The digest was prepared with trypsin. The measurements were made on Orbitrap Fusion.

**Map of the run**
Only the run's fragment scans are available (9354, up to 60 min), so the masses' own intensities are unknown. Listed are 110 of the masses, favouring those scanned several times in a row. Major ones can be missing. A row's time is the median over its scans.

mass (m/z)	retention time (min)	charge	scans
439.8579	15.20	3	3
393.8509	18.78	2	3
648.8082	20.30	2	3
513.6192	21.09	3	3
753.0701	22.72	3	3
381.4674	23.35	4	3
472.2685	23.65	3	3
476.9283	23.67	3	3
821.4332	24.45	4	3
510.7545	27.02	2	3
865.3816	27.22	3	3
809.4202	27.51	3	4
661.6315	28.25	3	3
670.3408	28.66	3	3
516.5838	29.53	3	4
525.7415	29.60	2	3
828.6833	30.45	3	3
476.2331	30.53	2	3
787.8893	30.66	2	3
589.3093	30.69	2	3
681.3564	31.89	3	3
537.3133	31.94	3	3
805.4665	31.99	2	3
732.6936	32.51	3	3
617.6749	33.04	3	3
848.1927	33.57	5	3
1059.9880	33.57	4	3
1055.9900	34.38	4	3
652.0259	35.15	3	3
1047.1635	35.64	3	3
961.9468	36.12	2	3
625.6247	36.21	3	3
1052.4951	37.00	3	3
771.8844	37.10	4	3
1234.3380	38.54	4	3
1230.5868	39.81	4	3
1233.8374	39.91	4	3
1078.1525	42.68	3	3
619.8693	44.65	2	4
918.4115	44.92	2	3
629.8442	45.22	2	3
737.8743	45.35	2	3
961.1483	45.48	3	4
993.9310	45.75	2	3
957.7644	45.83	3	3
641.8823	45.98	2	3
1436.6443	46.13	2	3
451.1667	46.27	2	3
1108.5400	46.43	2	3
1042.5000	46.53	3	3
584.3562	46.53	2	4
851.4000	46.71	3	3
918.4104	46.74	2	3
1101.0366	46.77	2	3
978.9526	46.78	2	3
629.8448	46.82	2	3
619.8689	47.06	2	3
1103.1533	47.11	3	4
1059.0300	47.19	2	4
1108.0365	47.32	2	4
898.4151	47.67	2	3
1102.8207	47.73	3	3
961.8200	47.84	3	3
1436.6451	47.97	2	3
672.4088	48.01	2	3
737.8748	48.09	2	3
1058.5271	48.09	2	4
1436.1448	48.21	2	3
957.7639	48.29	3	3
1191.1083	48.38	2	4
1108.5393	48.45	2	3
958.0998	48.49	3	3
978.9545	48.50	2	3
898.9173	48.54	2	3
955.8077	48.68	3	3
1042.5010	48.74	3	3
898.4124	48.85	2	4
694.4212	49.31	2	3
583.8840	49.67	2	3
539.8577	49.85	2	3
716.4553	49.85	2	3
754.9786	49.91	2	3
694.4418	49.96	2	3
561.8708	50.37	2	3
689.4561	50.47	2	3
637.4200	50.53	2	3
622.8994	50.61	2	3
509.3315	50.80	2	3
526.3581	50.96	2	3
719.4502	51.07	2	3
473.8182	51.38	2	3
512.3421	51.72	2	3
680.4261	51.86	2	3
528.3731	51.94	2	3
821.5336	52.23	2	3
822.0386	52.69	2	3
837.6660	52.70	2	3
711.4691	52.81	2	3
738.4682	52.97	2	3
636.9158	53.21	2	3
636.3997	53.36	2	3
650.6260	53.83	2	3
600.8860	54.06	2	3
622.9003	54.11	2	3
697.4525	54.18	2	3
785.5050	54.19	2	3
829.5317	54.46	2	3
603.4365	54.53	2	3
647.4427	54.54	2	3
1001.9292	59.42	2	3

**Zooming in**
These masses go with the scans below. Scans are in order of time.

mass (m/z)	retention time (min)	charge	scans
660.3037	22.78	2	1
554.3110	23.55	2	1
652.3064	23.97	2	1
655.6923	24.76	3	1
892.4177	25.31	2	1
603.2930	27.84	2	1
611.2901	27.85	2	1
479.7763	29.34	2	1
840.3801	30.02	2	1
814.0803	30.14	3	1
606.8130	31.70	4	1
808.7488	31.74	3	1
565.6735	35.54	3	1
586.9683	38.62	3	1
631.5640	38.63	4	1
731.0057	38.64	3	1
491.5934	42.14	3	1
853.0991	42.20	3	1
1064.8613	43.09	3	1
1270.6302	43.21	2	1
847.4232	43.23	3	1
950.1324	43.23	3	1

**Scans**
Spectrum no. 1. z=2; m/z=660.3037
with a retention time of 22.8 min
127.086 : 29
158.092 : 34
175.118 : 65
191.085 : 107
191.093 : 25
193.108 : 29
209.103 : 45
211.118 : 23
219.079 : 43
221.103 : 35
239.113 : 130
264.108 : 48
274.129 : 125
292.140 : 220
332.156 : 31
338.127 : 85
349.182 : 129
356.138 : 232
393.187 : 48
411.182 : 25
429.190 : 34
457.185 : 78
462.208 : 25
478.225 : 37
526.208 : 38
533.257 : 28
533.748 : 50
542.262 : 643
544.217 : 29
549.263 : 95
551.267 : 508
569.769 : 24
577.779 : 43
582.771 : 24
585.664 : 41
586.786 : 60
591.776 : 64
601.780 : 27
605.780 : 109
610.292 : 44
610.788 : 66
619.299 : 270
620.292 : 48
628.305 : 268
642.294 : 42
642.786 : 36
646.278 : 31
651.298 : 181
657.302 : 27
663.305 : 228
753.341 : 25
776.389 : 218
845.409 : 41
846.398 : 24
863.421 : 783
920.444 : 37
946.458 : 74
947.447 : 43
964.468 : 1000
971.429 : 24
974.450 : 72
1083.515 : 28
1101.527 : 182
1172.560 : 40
What each peak is: y1-NH3 (158.092), y1 (175.118), a2 (191.085), int. AH (209.103), int. HT-CO (211.118), b2 (219.079), int. HT-H2O (221.103), int. HT (239.113), b3-CH4SO (292.140), y6++ (332.156), b3-H2O (338.127), y3 (349.182), b3 (356.138), b4-CH4SO (393.187), a4 (429.190), b4 (457.185), y4 (478.225), b5-H2O (526.208), y10-H2O++ (542.262), b5 (544.217), y5 (549.263), y10++ (551.267), y11-H2O++ (577.779), y11++ (586.786), p-CH4SO++ (628.305), y6-NH3 (646.278), p-H2O++ (651.298), b6 (657.302), y6 (663.305), b7-H2O (753.341), y7 (776.389), y8-H2O (845.409), y8-NH3 (846.398), y8 (863.421), y9-H2O (946.458), y9-NH3 (947.447), y9 (964.468), b9 (971.429), y10-H2O (1083.515), y10 (1101.527), y11 (1172.560)
Ranking:
* M[Oxidation]AHTSLNAESSR (almost certain)

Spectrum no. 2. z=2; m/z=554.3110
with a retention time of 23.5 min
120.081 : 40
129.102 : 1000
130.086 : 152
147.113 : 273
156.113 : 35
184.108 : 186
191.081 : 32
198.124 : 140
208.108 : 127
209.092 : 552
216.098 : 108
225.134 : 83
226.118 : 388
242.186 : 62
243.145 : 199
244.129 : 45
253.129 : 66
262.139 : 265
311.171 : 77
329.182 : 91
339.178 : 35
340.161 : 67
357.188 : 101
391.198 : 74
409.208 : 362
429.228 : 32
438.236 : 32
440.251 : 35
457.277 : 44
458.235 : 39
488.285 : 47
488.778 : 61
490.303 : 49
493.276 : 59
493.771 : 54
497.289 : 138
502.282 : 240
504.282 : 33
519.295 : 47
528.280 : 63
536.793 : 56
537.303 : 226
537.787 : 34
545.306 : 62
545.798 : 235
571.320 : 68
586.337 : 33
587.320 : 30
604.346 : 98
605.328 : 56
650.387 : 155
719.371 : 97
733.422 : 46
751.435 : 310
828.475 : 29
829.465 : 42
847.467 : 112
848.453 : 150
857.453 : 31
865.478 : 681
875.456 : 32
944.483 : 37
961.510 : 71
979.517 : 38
What each peak is: immonium F (120.081), y1-H2O (129.102), y1-NH3 (130.086), y1 (147.113), int. NT (216.098), b2-H2O (225.134), b2-NH3 (226.118), int. LK (242.186), b2 (243.145), y2-H2O (244.129), y2 (262.139), int. NTL-H2O (311.171), int. NTL (329.182), b3-H2O (339.178), b3-NH3 (340.161), b3 (357.188), y3-H2O (391.198), y3 (409.208), int. KNTL (457.277), b4 (458.235), y8-H2O++ (488.285), y8-NH3++ (488.778), int. TLKF (490.303), y8++ (497.289), int. LKFD (504.282), y4-H2O (519.295), y4 (537.303), p-H2O++ (545.306), p-NH3++ (545.798), b5 (571.320), y5 (650.387), y6-H2O (733.422), y6 (751.435), b7-H2O (828.475), y7-H2O (847.467), y7-NH3 (848.453), y7 (865.478), b8-NH3 (944.483), b8 (961.510)
Ranking:
* NKNTLKFDK (almost certain)

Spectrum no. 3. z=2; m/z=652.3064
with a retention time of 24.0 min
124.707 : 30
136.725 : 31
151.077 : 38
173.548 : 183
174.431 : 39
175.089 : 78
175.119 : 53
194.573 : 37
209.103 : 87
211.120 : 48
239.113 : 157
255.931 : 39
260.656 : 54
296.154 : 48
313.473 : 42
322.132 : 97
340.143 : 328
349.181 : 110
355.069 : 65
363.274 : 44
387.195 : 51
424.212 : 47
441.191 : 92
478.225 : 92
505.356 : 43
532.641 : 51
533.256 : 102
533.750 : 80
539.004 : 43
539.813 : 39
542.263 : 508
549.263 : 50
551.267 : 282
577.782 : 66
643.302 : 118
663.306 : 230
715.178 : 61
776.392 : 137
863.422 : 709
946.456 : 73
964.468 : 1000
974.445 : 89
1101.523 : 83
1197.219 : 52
Compared with scan 1, the neutral mass is about 15.99 Da lighter. The peaks in common include scan 1's y4, y5, y6, y7, y8, y9, y10 and y10++. Shifted by that mass: scan 1's b3 to 340.143, b4 to 441.191.
What each peak is: a2 (175.089), y1 (175.119), int. AH (209.103), int. HT-CO (211.120), int. HT (239.113), b3-H2O (322.132), b3 (340.143), y3 (349.181), b4 (441.191), y4 (478.225), y10-H2O++ (542.263), y5 (549.263), y10++ (551.267), y11-H2O++ (577.782), p-H2O++ (643.302), y6 (663.306), y7 (776.392), y8 (863.422), y9-H2O (946.456), y9 (964.468), y10 (1101.523)
Ranking:
* MAHTSLNAESSR (almost certain)

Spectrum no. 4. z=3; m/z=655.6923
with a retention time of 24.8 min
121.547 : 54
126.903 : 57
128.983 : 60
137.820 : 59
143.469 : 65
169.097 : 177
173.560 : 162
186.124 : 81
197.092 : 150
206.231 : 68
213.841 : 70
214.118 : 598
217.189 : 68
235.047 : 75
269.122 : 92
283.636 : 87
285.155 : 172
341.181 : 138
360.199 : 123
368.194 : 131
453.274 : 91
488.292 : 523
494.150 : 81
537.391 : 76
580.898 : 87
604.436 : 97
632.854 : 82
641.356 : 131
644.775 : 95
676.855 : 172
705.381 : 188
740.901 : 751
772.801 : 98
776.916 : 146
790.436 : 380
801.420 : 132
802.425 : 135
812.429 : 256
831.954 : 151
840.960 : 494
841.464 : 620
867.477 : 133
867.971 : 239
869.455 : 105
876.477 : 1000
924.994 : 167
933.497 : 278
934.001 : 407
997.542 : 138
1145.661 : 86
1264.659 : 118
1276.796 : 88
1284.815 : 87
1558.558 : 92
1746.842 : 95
What each peak is: a2 (186.124), b2-NH3 (197.092), b2 (214.118), b3 (285.155), b4-H2O (368.194), y4 (488.292), y11++ (641.356), y12++ (705.381), y13++ (740.901), y14++ (790.436), y7 (801.420), y7 13C (802.425), b8 (812.429), y15-H2O++ (831.954), y15++ (840.960), y15++ 13C (841.464), y16-H2O++ (867.477), y16-NH3++ (867.971), y16++ (876.477), y17-NH3++ (924.994), y17++ (933.497), y17++ 13C (934.001), y9 (997.542)
Ranking:
* VNATVAQQRPVPTDQGRK (almost certain)

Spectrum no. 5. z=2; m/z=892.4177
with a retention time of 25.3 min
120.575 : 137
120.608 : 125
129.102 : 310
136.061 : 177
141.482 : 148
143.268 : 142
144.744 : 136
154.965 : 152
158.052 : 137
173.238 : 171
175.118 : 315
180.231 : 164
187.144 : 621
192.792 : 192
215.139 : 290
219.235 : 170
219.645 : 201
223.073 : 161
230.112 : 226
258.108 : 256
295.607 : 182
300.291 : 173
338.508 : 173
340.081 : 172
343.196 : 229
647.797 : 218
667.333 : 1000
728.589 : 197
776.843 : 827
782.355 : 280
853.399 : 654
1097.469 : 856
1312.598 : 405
What each peak is: y1 (175.118), a2 (187.144), b2 (215.139), int. QE-CO (230.112), int. QE (258.108), b3 (343.196), y11-H2O++ (647.797), y5 (667.333), y13-NH3++ (776.843), y6 (782.355), y7 (853.399), y9 (1097.469), y11 (1312.598)
Ranking:
* TLQESKEDADGFC[Carbamidomethyl]KR (almost certain)

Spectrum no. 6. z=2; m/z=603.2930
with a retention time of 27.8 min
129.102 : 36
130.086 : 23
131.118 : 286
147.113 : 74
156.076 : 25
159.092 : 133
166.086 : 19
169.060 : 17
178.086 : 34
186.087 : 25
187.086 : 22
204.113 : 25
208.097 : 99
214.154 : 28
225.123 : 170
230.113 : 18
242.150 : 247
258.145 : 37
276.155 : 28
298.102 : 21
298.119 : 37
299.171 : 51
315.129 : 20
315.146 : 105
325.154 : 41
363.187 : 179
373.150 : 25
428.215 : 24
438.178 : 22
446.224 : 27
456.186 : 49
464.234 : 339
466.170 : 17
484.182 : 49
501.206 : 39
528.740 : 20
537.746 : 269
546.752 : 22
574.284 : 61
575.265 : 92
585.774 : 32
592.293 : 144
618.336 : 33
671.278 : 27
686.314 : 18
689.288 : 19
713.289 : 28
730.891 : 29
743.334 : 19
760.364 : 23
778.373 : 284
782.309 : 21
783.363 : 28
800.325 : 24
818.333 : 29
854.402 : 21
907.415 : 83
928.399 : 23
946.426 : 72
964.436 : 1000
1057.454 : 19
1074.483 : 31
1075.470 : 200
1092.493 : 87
What each peak is: y1-H2O (129.102), y1-NH3 (130.086), y1 (147.113), immonium W (159.092), int. QG (186.087), a2 (214.154), b2-NH3 (225.123), int. QT (230.113), b2 (242.150), y2-H2O (258.145), y2 (276.155), b3 (299.171), int. QGE (315.129), int. WQ (315.146), y3 (363.187), int. GEW (373.150), b4 (428.215), y4-H2O (446.224), y4 (464.234), int. QGEW (501.206), y9-H2O++ (537.746), y9++ (546.752), y5-H2O (574.284), y5-NH3 (575.265), y5 (592.293), y6-H2O (760.364), y6 (778.373), y7 (907.415), y8-H2O (946.426), y8 (964.436), y9-H2O (1074.483), y9-NH3 (1075.470), y9 (1092.493)
Ranking:
* IQGEWQTSEK (almost certain)

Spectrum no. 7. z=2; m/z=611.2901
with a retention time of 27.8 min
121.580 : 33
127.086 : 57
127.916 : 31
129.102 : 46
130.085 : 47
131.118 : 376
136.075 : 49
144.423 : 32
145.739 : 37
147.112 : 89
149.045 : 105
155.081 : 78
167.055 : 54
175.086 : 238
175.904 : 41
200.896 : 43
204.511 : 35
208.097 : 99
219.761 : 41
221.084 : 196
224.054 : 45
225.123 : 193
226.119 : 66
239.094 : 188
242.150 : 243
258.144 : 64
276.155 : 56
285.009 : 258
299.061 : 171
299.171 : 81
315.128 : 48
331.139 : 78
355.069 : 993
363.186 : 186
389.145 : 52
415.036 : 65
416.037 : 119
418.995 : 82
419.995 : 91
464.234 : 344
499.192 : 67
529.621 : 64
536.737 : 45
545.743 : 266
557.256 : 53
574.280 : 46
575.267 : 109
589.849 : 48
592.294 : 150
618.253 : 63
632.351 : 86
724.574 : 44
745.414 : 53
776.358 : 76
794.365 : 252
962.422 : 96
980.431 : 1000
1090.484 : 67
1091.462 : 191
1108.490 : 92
Relative to scan 6, this peptide measures about 15.99 Da heavier. Shared peaks include that scan's b2, b3, y1, y2, y3, y4 and y5. Shifted by that mass: scan 6's y6 to 794.365, y8 to 980.431, y9 to 1108.490.
What each peak is: y1-H2O (129.102), y1-NH3 (130.085), y1 (147.112), b2-NH3 (225.123), b2 (242.150), y2-H2O (258.144), y2 (276.155), b3 (299.171), int. QGE (315.128), int. W[Oxidation]Q (331.139), y3 (363.186), int. GEW[Oxidation] (389.145), y4 (464.234), y9-H2O++ (545.743), y5-H2O (574.280), y5-NH3 (575.267), y5 (592.294), y6-H2O (776.358), y6 (794.365), y8-H2O (962.422), y8 (980.431), y9-H2O (1090.484), y9-NH3 (1091.462), y9 (1108.490)
Ranking:
* IQGEW[Oxidation]QTSEK (highly likely)

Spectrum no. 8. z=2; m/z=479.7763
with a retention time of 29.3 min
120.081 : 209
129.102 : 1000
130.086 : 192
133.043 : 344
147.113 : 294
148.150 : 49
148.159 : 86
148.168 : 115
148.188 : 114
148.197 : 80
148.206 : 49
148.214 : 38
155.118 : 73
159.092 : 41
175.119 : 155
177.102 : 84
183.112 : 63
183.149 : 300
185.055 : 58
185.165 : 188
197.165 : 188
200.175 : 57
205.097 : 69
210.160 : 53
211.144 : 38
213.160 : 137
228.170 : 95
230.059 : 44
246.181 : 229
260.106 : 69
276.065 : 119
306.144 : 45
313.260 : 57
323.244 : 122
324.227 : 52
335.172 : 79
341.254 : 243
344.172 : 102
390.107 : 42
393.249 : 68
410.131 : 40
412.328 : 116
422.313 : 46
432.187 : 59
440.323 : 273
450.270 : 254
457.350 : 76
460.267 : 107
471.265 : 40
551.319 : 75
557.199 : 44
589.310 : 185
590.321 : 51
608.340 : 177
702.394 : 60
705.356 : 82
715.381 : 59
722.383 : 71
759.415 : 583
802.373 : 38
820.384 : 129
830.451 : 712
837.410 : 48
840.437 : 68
What each peak is: immonium W (159.092), y1 (175.119), b2-NH3 (183.112), y2-NH3 (344.172), y3 (460.267), p-NH3++ (471.265), y4 (589.310), y5 (702.394), y6 (759.415), y7 (830.451)
Ranking:
* KAGIEVWR (almost certain)

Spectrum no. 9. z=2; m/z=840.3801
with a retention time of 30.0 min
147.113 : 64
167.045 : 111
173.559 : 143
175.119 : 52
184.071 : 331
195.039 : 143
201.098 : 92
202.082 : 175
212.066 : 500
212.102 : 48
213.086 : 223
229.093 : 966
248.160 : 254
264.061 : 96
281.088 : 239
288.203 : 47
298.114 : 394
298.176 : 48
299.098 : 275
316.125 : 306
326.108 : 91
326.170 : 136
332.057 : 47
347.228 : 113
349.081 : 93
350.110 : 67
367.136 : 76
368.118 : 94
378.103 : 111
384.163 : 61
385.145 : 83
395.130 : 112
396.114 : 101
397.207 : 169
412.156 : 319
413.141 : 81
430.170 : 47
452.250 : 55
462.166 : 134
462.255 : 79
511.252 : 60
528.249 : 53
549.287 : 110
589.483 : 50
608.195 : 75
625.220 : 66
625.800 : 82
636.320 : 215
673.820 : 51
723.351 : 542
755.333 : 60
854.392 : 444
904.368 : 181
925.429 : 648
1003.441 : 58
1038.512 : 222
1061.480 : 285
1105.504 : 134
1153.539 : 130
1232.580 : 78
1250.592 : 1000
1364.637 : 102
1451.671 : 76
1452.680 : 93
What each peak is: y1 (147.113), int. NS-H2O (184.071), a2 (201.098), int. NS (202.082), b2-NH3 (212.066), int. NP (212.102), int. PD (213.086), b2 (229.093), y2 (248.160), b3-H2O (298.114), b3-NH3 (299.098), b3 (316.125), int. PDL (326.170), y3 (347.228), int. PDLA (397.207), b4-H2O (412.156), b4-NH3 (413.141), b4 (430.170), y4 (462.255), y10-NH3++ (511.252), int. PDLAM (528.249), y5 (549.287), b6-NH3 (625.220), y12++ (625.800), y6 (636.320), y13-H2O++ (673.820), y7 (723.351), b7 (755.333), y8 (854.392), y9 (925.429), y10 (1038.512), y11 (1153.539), y12-H2O (1232.580), y12 (1250.592), y13 (1364.637), y14 (1451.671), y14 13C (1452.680)
Ranking:
* NNSNPDLAMSSSDVTK (almost certain)

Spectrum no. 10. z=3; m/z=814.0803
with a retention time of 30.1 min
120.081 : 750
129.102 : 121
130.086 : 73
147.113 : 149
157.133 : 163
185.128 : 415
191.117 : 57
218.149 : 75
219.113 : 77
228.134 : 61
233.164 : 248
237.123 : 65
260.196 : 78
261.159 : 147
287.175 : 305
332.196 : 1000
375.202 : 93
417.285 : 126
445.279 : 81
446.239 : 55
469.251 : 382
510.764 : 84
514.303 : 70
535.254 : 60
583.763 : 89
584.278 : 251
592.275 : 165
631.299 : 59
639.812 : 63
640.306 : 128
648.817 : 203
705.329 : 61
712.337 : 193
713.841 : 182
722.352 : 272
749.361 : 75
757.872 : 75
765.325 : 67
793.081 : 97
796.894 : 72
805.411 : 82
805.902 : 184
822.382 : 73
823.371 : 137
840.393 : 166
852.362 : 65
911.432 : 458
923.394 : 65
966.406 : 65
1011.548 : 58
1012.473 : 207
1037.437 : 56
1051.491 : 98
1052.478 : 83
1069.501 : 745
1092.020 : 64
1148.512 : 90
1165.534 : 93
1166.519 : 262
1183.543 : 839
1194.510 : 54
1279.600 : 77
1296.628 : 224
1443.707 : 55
What each peak is: y1-H2O (129.102), y1-NH3 (130.086), y1 (147.113), y2 (260.196), b9++ (510.764), b10++ (584.278), y9 (1011.548)
Ranking:
* IIREDAAHNM[Oxidation]YVHGVTEVEIK (highly likely)

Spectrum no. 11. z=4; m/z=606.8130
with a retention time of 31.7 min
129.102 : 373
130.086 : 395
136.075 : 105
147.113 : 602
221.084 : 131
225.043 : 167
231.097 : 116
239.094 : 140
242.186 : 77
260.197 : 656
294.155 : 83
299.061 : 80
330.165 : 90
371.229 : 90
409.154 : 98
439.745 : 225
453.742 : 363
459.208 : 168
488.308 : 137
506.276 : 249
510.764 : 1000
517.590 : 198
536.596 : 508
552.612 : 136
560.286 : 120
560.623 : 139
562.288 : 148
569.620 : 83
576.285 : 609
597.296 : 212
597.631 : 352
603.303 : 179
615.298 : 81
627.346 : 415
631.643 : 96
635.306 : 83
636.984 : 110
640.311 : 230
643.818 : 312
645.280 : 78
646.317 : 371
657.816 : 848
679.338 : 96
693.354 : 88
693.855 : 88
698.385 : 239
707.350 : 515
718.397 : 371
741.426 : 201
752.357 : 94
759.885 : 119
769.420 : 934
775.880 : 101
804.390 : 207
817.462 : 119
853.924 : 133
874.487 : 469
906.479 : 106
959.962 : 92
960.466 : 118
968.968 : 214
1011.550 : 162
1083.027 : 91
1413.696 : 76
Compared with scan 10, this peptide measures about 16.00 Da lighter. Shared peaks include that scan's b9++, y1, y2 and y9. Moved by the same mass, divided by the ion's charge: scan 10's b10++ to 576.285.
What each peak is: y1-H2O (129.102), y1-NH3 (130.086), immonium Y (136.075), y1 (147.113), int. TE (231.097), y2-H2O (242.186), y2 (260.197), int. VHG (294.155), int. VTE (330.165), y3-H2O (371.229), int. NMY (409.154), b8++ (453.742), int. TEVE (459.208), y4 (488.308), y9++ (506.276), b9++ (510.764), b13+++ (517.590), b14+++ (536.596), y14+++ (552.612), b15+++ (569.620), b10++ (576.285), b16+++ (603.303), b5 (627.346), b17+++ (646.317), b11++ (657.816), b18+++ (679.338), y12-H2O++ (693.855), b6 (698.385), b12++ (707.350), y6 (718.397), a7 (741.426), y13++ (759.885), b7 (769.420), b13++ (775.880), b14++ (804.390), y7 (817.462), b15++ (853.924), y8 (874.487), b8 (906.479), b17-H2O++ (959.962), b17-NH3++ (960.466), b17++ (968.968), y9 (1011.550), b19++ (1083.027), b12 (1413.696)
Ranking:
* IIREDAAHNMYVHGVTEVEIK (almost certain)

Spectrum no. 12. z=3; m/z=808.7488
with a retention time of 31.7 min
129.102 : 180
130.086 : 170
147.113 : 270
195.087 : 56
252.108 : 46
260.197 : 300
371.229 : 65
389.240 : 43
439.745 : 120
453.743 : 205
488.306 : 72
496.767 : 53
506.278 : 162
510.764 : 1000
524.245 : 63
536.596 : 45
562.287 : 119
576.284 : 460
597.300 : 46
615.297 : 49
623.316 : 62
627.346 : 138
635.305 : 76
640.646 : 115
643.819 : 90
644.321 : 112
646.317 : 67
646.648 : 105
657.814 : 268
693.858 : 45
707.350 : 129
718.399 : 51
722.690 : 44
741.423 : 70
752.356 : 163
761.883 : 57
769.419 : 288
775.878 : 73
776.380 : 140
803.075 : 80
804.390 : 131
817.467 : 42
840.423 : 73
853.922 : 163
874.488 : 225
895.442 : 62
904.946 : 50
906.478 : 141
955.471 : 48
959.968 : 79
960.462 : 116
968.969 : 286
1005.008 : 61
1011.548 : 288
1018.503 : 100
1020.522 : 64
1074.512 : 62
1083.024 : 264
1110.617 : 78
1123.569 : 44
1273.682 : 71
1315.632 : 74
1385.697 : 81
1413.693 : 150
The same neutral mass as scan 11, at another charge and at about the same time. The peaks in common include scan 11's y1, y2, y4, y6, y7, y8, y9 and y9++.
What each peak is: y1-H2O (129.102), y1-NH3 (130.086), y1 (147.113), int. HG (195.087), int. HN (252.108), y2 (260.197), y3-H2O (371.229), y3 (389.240), b8++ (453.743), y4 (488.306), y9++ (506.278), b9++ (510.764), b10++ (576.284), b5 (627.346), b11++ (657.814), y12-H2O++ (693.858), b12++ (707.350), y6 (718.399), a7 (741.423), b7 (769.419), b13++ (775.878), p-NH3+++ (803.075), b14++ (804.390), y7 (817.467), b15++ (853.922), y8 (874.488), b16-H2O++ (895.442), b8 (906.478), b17-H2O++ (959.968), b17-NH3++ (960.462), b17++ (968.969), y9 (1011.548), b18++ (1018.503), b9 (1020.522), b19-NH3++ (1074.512), b19++ (1083.024), y10 (1110.617), y11 (1273.682), a12 (1385.697), b12 (1413.693)
Ranking:
* IIREDAAHNMYVHGVTEVEIK (almost certain)

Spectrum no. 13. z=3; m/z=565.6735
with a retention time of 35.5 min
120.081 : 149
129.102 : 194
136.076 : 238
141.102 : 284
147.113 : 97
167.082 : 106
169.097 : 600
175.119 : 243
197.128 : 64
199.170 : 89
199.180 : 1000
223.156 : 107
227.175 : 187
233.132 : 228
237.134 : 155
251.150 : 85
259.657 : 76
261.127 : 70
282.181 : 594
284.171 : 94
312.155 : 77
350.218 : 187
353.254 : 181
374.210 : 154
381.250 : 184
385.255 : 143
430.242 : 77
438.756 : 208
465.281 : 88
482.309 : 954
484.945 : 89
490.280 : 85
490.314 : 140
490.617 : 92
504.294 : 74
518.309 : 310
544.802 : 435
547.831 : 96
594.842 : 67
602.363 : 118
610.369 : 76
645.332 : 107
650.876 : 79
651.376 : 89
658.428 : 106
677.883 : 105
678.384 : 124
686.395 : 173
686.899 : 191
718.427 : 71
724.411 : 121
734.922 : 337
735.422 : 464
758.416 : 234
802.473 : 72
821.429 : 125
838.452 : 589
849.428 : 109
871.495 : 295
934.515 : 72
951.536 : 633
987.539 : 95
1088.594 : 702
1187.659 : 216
What each peak is: int. PA-CO (141.102), int. PA (169.097), y1 (175.119), a2 (199.180), int. HI-CO (223.156), b2 (227.175), int. VH (237.134), int. HI (251.150), int. LPA (282.181), int. IVH (350.218), int. PAIV (381.250), y3 (385.255), y4-NH3 (465.281), y4 (482.309), y13+++ (490.280), y13+++ 13C (490.617), int. PAIVH (518.309), y9++ (544.802), y5 (610.369), y11++ (650.876), y11++ 13C (651.376), y12-NH3++ (677.883), y12-NH3++ 13C (678.384), y12++ (686.395), y12++ 13C (686.899), y6 (724.411), y13++ (734.922), y13++ 13C (735.422), y7-NH3 (821.429), y7 (838.452), y8-NH3 (934.515), y8 (951.536), y9 (1088.594), y10 (1187.659)
Ranking:
* ILPAIVHINNQPPIR (almost certain)

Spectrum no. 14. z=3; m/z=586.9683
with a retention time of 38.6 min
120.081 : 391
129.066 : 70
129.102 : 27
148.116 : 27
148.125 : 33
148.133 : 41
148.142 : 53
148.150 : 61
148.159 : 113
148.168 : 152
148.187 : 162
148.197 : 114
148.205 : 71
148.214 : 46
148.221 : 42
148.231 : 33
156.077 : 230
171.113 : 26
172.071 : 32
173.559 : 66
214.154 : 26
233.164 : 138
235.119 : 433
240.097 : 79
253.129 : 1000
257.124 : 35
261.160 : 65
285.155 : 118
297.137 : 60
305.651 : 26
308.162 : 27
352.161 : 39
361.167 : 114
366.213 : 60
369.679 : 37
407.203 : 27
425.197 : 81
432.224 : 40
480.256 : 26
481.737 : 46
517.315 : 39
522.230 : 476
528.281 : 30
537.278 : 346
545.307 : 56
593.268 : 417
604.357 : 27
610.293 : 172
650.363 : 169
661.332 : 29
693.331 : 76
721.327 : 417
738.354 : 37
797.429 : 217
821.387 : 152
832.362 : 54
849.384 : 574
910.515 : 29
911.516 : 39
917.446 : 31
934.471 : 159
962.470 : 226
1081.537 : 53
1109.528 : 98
What each peak is: immonium F (120.081), y1 (156.077), int. LG (171.113), int. GN (172.071), int. LF-CO (233.164), y2-H2O (235.119), y2 (253.129), int. QQ (257.124), int. LF (261.160), int. LGN (285.155), b5++ (297.137), b6-H2O++ (352.161), b6++ (361.167), y3 (366.213), b3 (407.203), b7++ (425.197), int. FLGN (432.224), y4 (480.256), b8++ (481.737), b4 (522.230), y5 (537.278), b5 (593.268), y6 (650.363), a6 (693.331), b6 (721.327), y7 (797.429), a7 (821.387), b7-NH3 (832.362), b7 (849.384), y8 (910.515), a8 (934.471), b8 (962.470), a9 (1081.537), b9 (1109.528)
Ranking:
* RYSDAQQLFLGNLPH (almost certain)

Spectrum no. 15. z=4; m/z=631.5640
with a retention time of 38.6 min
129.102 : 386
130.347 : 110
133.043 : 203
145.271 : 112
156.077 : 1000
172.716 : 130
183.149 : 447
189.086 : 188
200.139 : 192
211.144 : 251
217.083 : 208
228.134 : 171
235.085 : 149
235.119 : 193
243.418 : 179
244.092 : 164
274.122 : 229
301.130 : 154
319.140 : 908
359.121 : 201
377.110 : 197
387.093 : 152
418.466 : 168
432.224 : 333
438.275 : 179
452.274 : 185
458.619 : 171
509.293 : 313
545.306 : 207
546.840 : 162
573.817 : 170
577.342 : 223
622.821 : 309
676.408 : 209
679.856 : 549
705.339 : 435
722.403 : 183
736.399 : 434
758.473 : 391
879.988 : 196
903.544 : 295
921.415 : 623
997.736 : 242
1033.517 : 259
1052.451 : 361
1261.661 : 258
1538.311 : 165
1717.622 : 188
What each peak is: immonium C(cam) (133.043), y1 (156.077), int. PL-CO (183.149), int. SE-CO (189.086), int. NL-CO (200.139), int. PL (211.144), int. SE (217.083), int. NL (228.134), int. PH (235.119), int. NE (244.092), int. C[Carbamidomethyl]L (274.122), y2-H2O (301.130), y2 (319.140), int. NED (359.121), int. SEC[Carbamidomethyl] (377.110), y3 (432.224), b8++ (452.274), b9++ (509.293), y4 (545.306), b10++ (573.817), b5 (577.342), b11-NH3++ (622.821), b6 (676.408), b12++ (679.856), y5 (705.339), b13++ (736.399), b8 (903.544), y7 (921.415), y8 (1052.451), b11 (1261.661)
Ranking:
* KTPHLVNLNEDPLMSEC[Carbamidomethyl]LLYH (almost certain)

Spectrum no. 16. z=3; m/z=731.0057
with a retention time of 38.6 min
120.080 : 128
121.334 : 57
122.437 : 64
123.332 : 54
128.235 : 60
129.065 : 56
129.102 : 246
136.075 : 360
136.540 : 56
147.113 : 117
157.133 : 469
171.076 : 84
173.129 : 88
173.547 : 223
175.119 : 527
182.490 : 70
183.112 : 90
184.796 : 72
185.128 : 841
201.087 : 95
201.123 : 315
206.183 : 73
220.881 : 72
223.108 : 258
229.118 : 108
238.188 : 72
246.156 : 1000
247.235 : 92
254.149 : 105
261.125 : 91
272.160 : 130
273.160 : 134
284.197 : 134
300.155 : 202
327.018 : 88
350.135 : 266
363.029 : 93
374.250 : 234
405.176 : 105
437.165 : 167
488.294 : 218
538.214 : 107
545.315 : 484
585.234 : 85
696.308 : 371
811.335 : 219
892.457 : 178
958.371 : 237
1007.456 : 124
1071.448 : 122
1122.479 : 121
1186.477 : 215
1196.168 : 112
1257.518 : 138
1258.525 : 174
What each peak is: immonium Y (136.075), a2 (157.133), int. VT-CO (173.129), y1 (175.119), int. VT-H2O (183.112), b2 (185.128), int. VT (201.123), int. DI (229.118), y2 (246.156), int. AVT-H2O (254.149), int. LM[Oxidation] (261.125), int. AVT (272.160), y5++ (273.160), b3 (284.197), int. ADI (300.155), int. YAD (350.135), y3 (374.250), int. SYAD (437.165), y4 (488.294), y5 (545.315), y10-NH3++ (585.234), y6 (696.308), y7 (811.335), y8 (958.371), y9-CH4SO (1007.456), y9 (1071.448), y10-CH4SO (1122.479), y10 (1186.477), y11 (1257.518), y11 13C (1258.525)
Ranking:
* LAVTSYADIADLM[Oxidation]DC[Trioxidation]GNKAR (highly likely)

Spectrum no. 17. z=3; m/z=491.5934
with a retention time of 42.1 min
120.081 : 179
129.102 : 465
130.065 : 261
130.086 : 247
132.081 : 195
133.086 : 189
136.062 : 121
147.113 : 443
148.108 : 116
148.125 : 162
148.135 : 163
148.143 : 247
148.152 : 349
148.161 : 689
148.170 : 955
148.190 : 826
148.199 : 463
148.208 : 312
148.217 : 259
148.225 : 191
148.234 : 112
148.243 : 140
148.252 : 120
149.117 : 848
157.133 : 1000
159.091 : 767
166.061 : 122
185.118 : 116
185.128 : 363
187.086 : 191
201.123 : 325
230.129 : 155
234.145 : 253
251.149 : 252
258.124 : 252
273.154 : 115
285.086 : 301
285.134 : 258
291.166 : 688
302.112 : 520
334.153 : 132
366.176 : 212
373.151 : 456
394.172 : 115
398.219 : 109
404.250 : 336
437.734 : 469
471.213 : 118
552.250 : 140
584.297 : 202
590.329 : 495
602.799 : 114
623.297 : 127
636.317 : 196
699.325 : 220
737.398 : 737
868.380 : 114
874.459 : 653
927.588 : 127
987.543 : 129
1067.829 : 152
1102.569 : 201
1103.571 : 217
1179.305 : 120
What each peak is: immonium F (120.081), y1-H2O (129.102), y1-NH3 (130.086), y1 (147.113), a2 (157.133), immonium W (159.091), b2 (185.128), y2 (234.145), y3-H2O (273.154), y3 (291.166), int. DIH (366.176), int. AWD (373.151), int. IHF (398.219), y4 (404.250), y7++ (437.734), int. HFW (471.213), int. IHFW (584.297), y5 (590.329), y10-NH3++ (636.317), y6 (737.398), y7 (874.459), y8 (987.543), y9 (1102.569), y9 13C (1103.571)
Ranking:
* LAWDIHFWLGSK (almost certain)

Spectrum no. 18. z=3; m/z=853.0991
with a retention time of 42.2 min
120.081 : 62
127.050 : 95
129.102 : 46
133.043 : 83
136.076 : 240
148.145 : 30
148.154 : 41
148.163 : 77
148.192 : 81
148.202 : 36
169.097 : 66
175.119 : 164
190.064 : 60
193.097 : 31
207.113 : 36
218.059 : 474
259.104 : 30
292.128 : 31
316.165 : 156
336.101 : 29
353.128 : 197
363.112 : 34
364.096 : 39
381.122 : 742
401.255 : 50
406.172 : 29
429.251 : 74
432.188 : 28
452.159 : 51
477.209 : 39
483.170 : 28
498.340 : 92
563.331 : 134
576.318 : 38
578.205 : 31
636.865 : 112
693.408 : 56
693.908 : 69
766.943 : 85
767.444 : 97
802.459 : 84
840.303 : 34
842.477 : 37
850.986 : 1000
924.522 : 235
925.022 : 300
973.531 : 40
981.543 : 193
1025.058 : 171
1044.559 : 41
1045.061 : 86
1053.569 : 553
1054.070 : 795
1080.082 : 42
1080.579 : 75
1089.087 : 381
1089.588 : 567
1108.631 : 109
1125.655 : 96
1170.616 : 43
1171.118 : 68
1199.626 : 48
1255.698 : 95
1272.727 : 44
What each peak is: immonium F (120.081), a1 (133.043), immonium Y (136.076), int. PA (169.097), y1 (175.119), a2 (190.064), b2 (218.059), int. GSN (259.104), int. GYA (292.128), int. FPA (316.165), a3 (353.128), b3-H2O (363.112), b3 (381.122), int. GSNF (406.172), int. PAFI (429.251), b4 (452.159), y4 (498.340), y10++ (563.331), int. PAFIF (576.318), b6-H2O (578.205), y11++ (636.865), y12++ (693.408), y12++ 13C (693.908), y13++ (766.943), y13++ 13C (767.444), y14++ (802.459), b8-NH3 (840.303), y15-NH3++ (842.477), y15++ (850.986), y16++ (924.522), y16++ 13C (925.022), y17++ (981.543), y18++ (1025.058), y19-H2O++ (1044.559), y19-NH3++ (1045.061), y19++ (1053.569), y19++ 13C (1054.070), y20-H2O++ (1080.082), y20-NH3++ (1080.579), y20++ (1089.087), y20++ 13C (1089.588), y10-NH3 (1108.631), y10 (1125.655), y21++ (1170.616), y21++ 13C (1171.118), y11-NH3 (1255.698), y11 (1272.727)
Ranking:
* C[Carbamidomethyl]GYAGSNFPAFIFPSMVGRPIIR (almost certain)

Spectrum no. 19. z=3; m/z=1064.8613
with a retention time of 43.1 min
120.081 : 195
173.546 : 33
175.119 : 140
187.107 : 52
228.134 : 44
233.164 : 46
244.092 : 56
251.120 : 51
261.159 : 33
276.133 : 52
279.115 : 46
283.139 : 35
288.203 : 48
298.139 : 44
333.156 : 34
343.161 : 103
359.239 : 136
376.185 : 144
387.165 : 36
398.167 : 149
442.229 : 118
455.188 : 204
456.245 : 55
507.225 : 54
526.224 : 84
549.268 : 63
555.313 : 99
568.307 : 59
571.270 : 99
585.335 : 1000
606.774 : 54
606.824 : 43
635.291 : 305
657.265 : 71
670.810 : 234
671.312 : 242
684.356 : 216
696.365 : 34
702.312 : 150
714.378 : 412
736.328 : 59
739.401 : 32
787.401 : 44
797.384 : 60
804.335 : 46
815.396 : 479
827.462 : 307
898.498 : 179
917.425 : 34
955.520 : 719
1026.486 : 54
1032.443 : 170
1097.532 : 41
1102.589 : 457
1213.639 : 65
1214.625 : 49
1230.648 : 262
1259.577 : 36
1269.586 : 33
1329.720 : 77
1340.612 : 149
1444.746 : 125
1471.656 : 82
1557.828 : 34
What each peak is: immonium F (120.081), y1 (175.119), int. VQ (228.134), int. FL-CO (233.164), int. MF-CO (251.120), int. FL (261.159), int. QF (276.133), int. MF (279.115), int. PGGA (283.139), y2 (288.203), int. PEA (298.139), int. QFG (333.156), int. DVQ (343.161), y3 (359.239), int. FLD (376.185), int. PSSAV (442.229), b5 (456.245), int. MFLD (507.225), b6 (555.313), y5-NH3 (568.307), int. PSSAVE (571.270), y5 (585.335), y11-H2O++ (606.824), b7 (684.356), y6-H2O (696.365), y6 (714.378), a8 (787.401), b8-H2O (797.384), b8 (815.396), y7 (827.462), y8 (898.498), y9 (955.520), b11 (1026.486), b12 (1097.532), y10 (1102.589), y11 (1230.648), y12 (1329.720), y13 (1444.746), y14 (1557.828)
Ranking:
* IPSSAVEMPGGAEGAMFLDVQFGALEPEALR with an M+3 precursor (almost certain)

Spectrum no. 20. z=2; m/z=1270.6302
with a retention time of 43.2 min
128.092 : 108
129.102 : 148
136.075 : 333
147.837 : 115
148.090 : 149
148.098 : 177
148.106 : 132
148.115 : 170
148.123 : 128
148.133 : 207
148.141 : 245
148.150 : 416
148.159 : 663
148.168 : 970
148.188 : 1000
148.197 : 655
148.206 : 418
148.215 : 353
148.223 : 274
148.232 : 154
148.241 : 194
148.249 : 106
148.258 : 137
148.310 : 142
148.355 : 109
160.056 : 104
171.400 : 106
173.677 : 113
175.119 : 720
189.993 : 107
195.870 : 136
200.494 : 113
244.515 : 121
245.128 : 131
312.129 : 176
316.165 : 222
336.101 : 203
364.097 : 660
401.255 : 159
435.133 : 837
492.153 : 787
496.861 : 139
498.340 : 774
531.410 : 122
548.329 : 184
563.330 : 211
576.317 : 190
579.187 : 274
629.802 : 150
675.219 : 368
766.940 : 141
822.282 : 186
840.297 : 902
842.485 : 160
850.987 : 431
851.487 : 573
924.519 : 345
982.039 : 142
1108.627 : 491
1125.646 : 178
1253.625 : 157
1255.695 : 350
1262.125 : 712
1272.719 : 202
Relative to scan 18, the neutral mass is about 17.03 Da lighter. Shared peaks include scan 18's y1, y4, y10, y11, y13++, y15++ and y16++. Moved by the same mass: that scan's b3 to 364.097, b4 to 435.133.
What each peak is: immonium Y (136.075), y1 (175.119), int. FP (245.128), int. FPA (316.165), a3 (336.101), b3 (364.097), b4 (435.133), b5 (492.153), y4 (498.340), int. PAFIF (576.317), b6 (579.187), b7-H2O (675.219), y13++ (766.940), b8-H2O (822.282), b8 (840.297), y15++ (850.987), y15++ 13C (851.487), y16++ (924.519), y10-NH3 (1108.627), y10 (1125.646), y11-NH3 (1255.695), p-NH3++ (1262.125), y11 (1272.719)
Ranking:
* C[Pyro-carbamidomethyl]GYAGSNFPAFIFPSMVGRPIIR (more likely than not)

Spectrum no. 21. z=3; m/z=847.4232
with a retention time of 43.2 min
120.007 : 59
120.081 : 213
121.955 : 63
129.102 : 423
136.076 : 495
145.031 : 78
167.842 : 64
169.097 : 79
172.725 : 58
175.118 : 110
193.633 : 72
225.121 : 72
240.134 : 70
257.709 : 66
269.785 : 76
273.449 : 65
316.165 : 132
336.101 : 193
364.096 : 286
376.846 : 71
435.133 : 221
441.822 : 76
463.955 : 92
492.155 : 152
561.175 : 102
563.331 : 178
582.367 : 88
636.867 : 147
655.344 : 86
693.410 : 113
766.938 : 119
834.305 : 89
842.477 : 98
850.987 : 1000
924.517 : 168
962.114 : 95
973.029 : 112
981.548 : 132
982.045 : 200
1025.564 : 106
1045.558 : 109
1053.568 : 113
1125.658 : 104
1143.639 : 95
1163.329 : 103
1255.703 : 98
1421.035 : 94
Compared with scan 18, the neutral mass is about 17.03 Da lighter. Shared peaks include that scan's y10++, y11++, y12++, y13++, y15++, y16++, y17++ and y19++. Shifted by that mass: that scan's b3 to 364.096, b4 to 435.133.
What each peak is: immonium F (120.081), immonium Y (136.076), int. PA (169.097), y1 (175.118), int. FPA (316.165), a3 (336.101), b3 (364.096), b4 (435.133), b5 (492.155), b6-H2O (561.175), y10++ (563.331), y11++ (636.867), y12++ (693.410), y13++ (766.938), y15-NH3++ (842.477), y15++ (850.987), y16++ (924.517), y17-NH3++ (973.029), y17++ (981.548), y17++ 13C (982.045), y19++ (1053.568), y10 (1125.658), y11-NH3 (1255.703)
Ranking:
* C[Pyro-carbamidomethyl]GYAGSNFPAFIFPSMVGRPIIR (more likely than not)

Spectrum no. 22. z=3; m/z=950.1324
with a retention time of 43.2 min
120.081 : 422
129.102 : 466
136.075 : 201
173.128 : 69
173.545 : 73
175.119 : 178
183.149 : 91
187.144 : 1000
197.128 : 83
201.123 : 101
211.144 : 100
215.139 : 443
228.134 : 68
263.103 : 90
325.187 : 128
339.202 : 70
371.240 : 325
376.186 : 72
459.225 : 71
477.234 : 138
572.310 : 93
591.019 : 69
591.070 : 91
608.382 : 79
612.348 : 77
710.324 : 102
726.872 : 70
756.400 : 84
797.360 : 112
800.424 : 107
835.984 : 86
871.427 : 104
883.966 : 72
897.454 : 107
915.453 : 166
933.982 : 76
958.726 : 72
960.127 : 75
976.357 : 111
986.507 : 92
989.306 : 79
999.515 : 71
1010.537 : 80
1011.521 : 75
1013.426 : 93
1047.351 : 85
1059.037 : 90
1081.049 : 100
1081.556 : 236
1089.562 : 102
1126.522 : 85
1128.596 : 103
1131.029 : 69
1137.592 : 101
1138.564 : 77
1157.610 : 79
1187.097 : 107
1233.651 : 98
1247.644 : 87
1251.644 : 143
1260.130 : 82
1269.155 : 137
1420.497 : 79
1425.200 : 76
What each peak is: immonium F (120.081), immonium Y (136.075), y1 (175.119), int. LP-CO (183.149), a2 (187.144), b2-H2O (197.128), int. LP (211.144), b2 (215.139), int. IN (228.134), int. FD (263.103), int. PIN (325.187), y3 (371.240), int. LFD (376.186), b4-H2O (459.225), b4 (477.234), b5-H2O (572.310), y6-H3PO4 (612.348), y6 (710.324), y7 (797.360), y8-H3PO4 (800.424), y9-H3PO4 (915.453), y16++ (933.982), y18-H3PO4++ (999.515), y9 (1013.426), y19-H3PO4++ (1081.049), y19-H3PO4++ 13C (1081.556), y10 (1126.522), y20-H3PO4++ (1137.592), b9 (1138.564), b10 (1251.644)
Ranking:
* TLFDLYNDRLPINFLDTSATS[Phospho]PVR (highly likely)
* TLFDLYNDRLPINFLDTSAT[Phospho]SPVR (less likely)

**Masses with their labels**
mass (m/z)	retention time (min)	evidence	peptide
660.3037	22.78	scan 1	M[Oxidation]AHTSLNAESSR
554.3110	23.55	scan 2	NKNTLKFDK
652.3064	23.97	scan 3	MAHTSLNAESSR
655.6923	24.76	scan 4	VNATVAQQRPVPTDQGRK
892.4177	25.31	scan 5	TLQESKEDADGFC[Carbamidomethyl]KR
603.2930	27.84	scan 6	IQGEWQTSEK
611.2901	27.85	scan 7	IQGEW[Oxidation]QTSEK
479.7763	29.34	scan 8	KAGIEVWR
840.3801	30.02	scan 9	NNSNPDLAMSSSDVTK
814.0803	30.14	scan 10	IIREDAAHNM[Oxidation]YVHGVTEVEIK
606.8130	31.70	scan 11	IIREDAAHNMYVHGVTEVEIK
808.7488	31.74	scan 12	IIREDAAHNMYVHGVTEVEIK
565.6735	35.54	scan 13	ILPAIVHINNQPPIR
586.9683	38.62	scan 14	RYSDAQQLFLGNLPH
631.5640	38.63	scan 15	KTPHLVNLNEDPLMSEC[Carbamidomethyl]LLYH
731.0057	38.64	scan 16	LAVTSYADIADLM[Oxidation]DC[Trioxidation]GNKAR
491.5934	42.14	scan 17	LAWDIHFWLGSK
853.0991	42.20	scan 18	C[Carbamidomethyl]GYAGSNFPAFIFPSMVGRPIIR
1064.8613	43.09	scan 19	IPSSAVEMPGGAEGAMFLDVQFGALEPEALR with an M+3 precursor
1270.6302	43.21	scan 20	C[Pyro-carbamidomethyl]GYAGSNFPAFIFPSMVGRPIIR (uncertain)
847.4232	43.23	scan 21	C[Pyro-carbamidomethyl]GYAGSNFPAFIFPSMVGRPIIR (uncertain)
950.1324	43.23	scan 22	TLFDLYNDRLPINFLDTSATS[Phospho]PVR (site uncertain)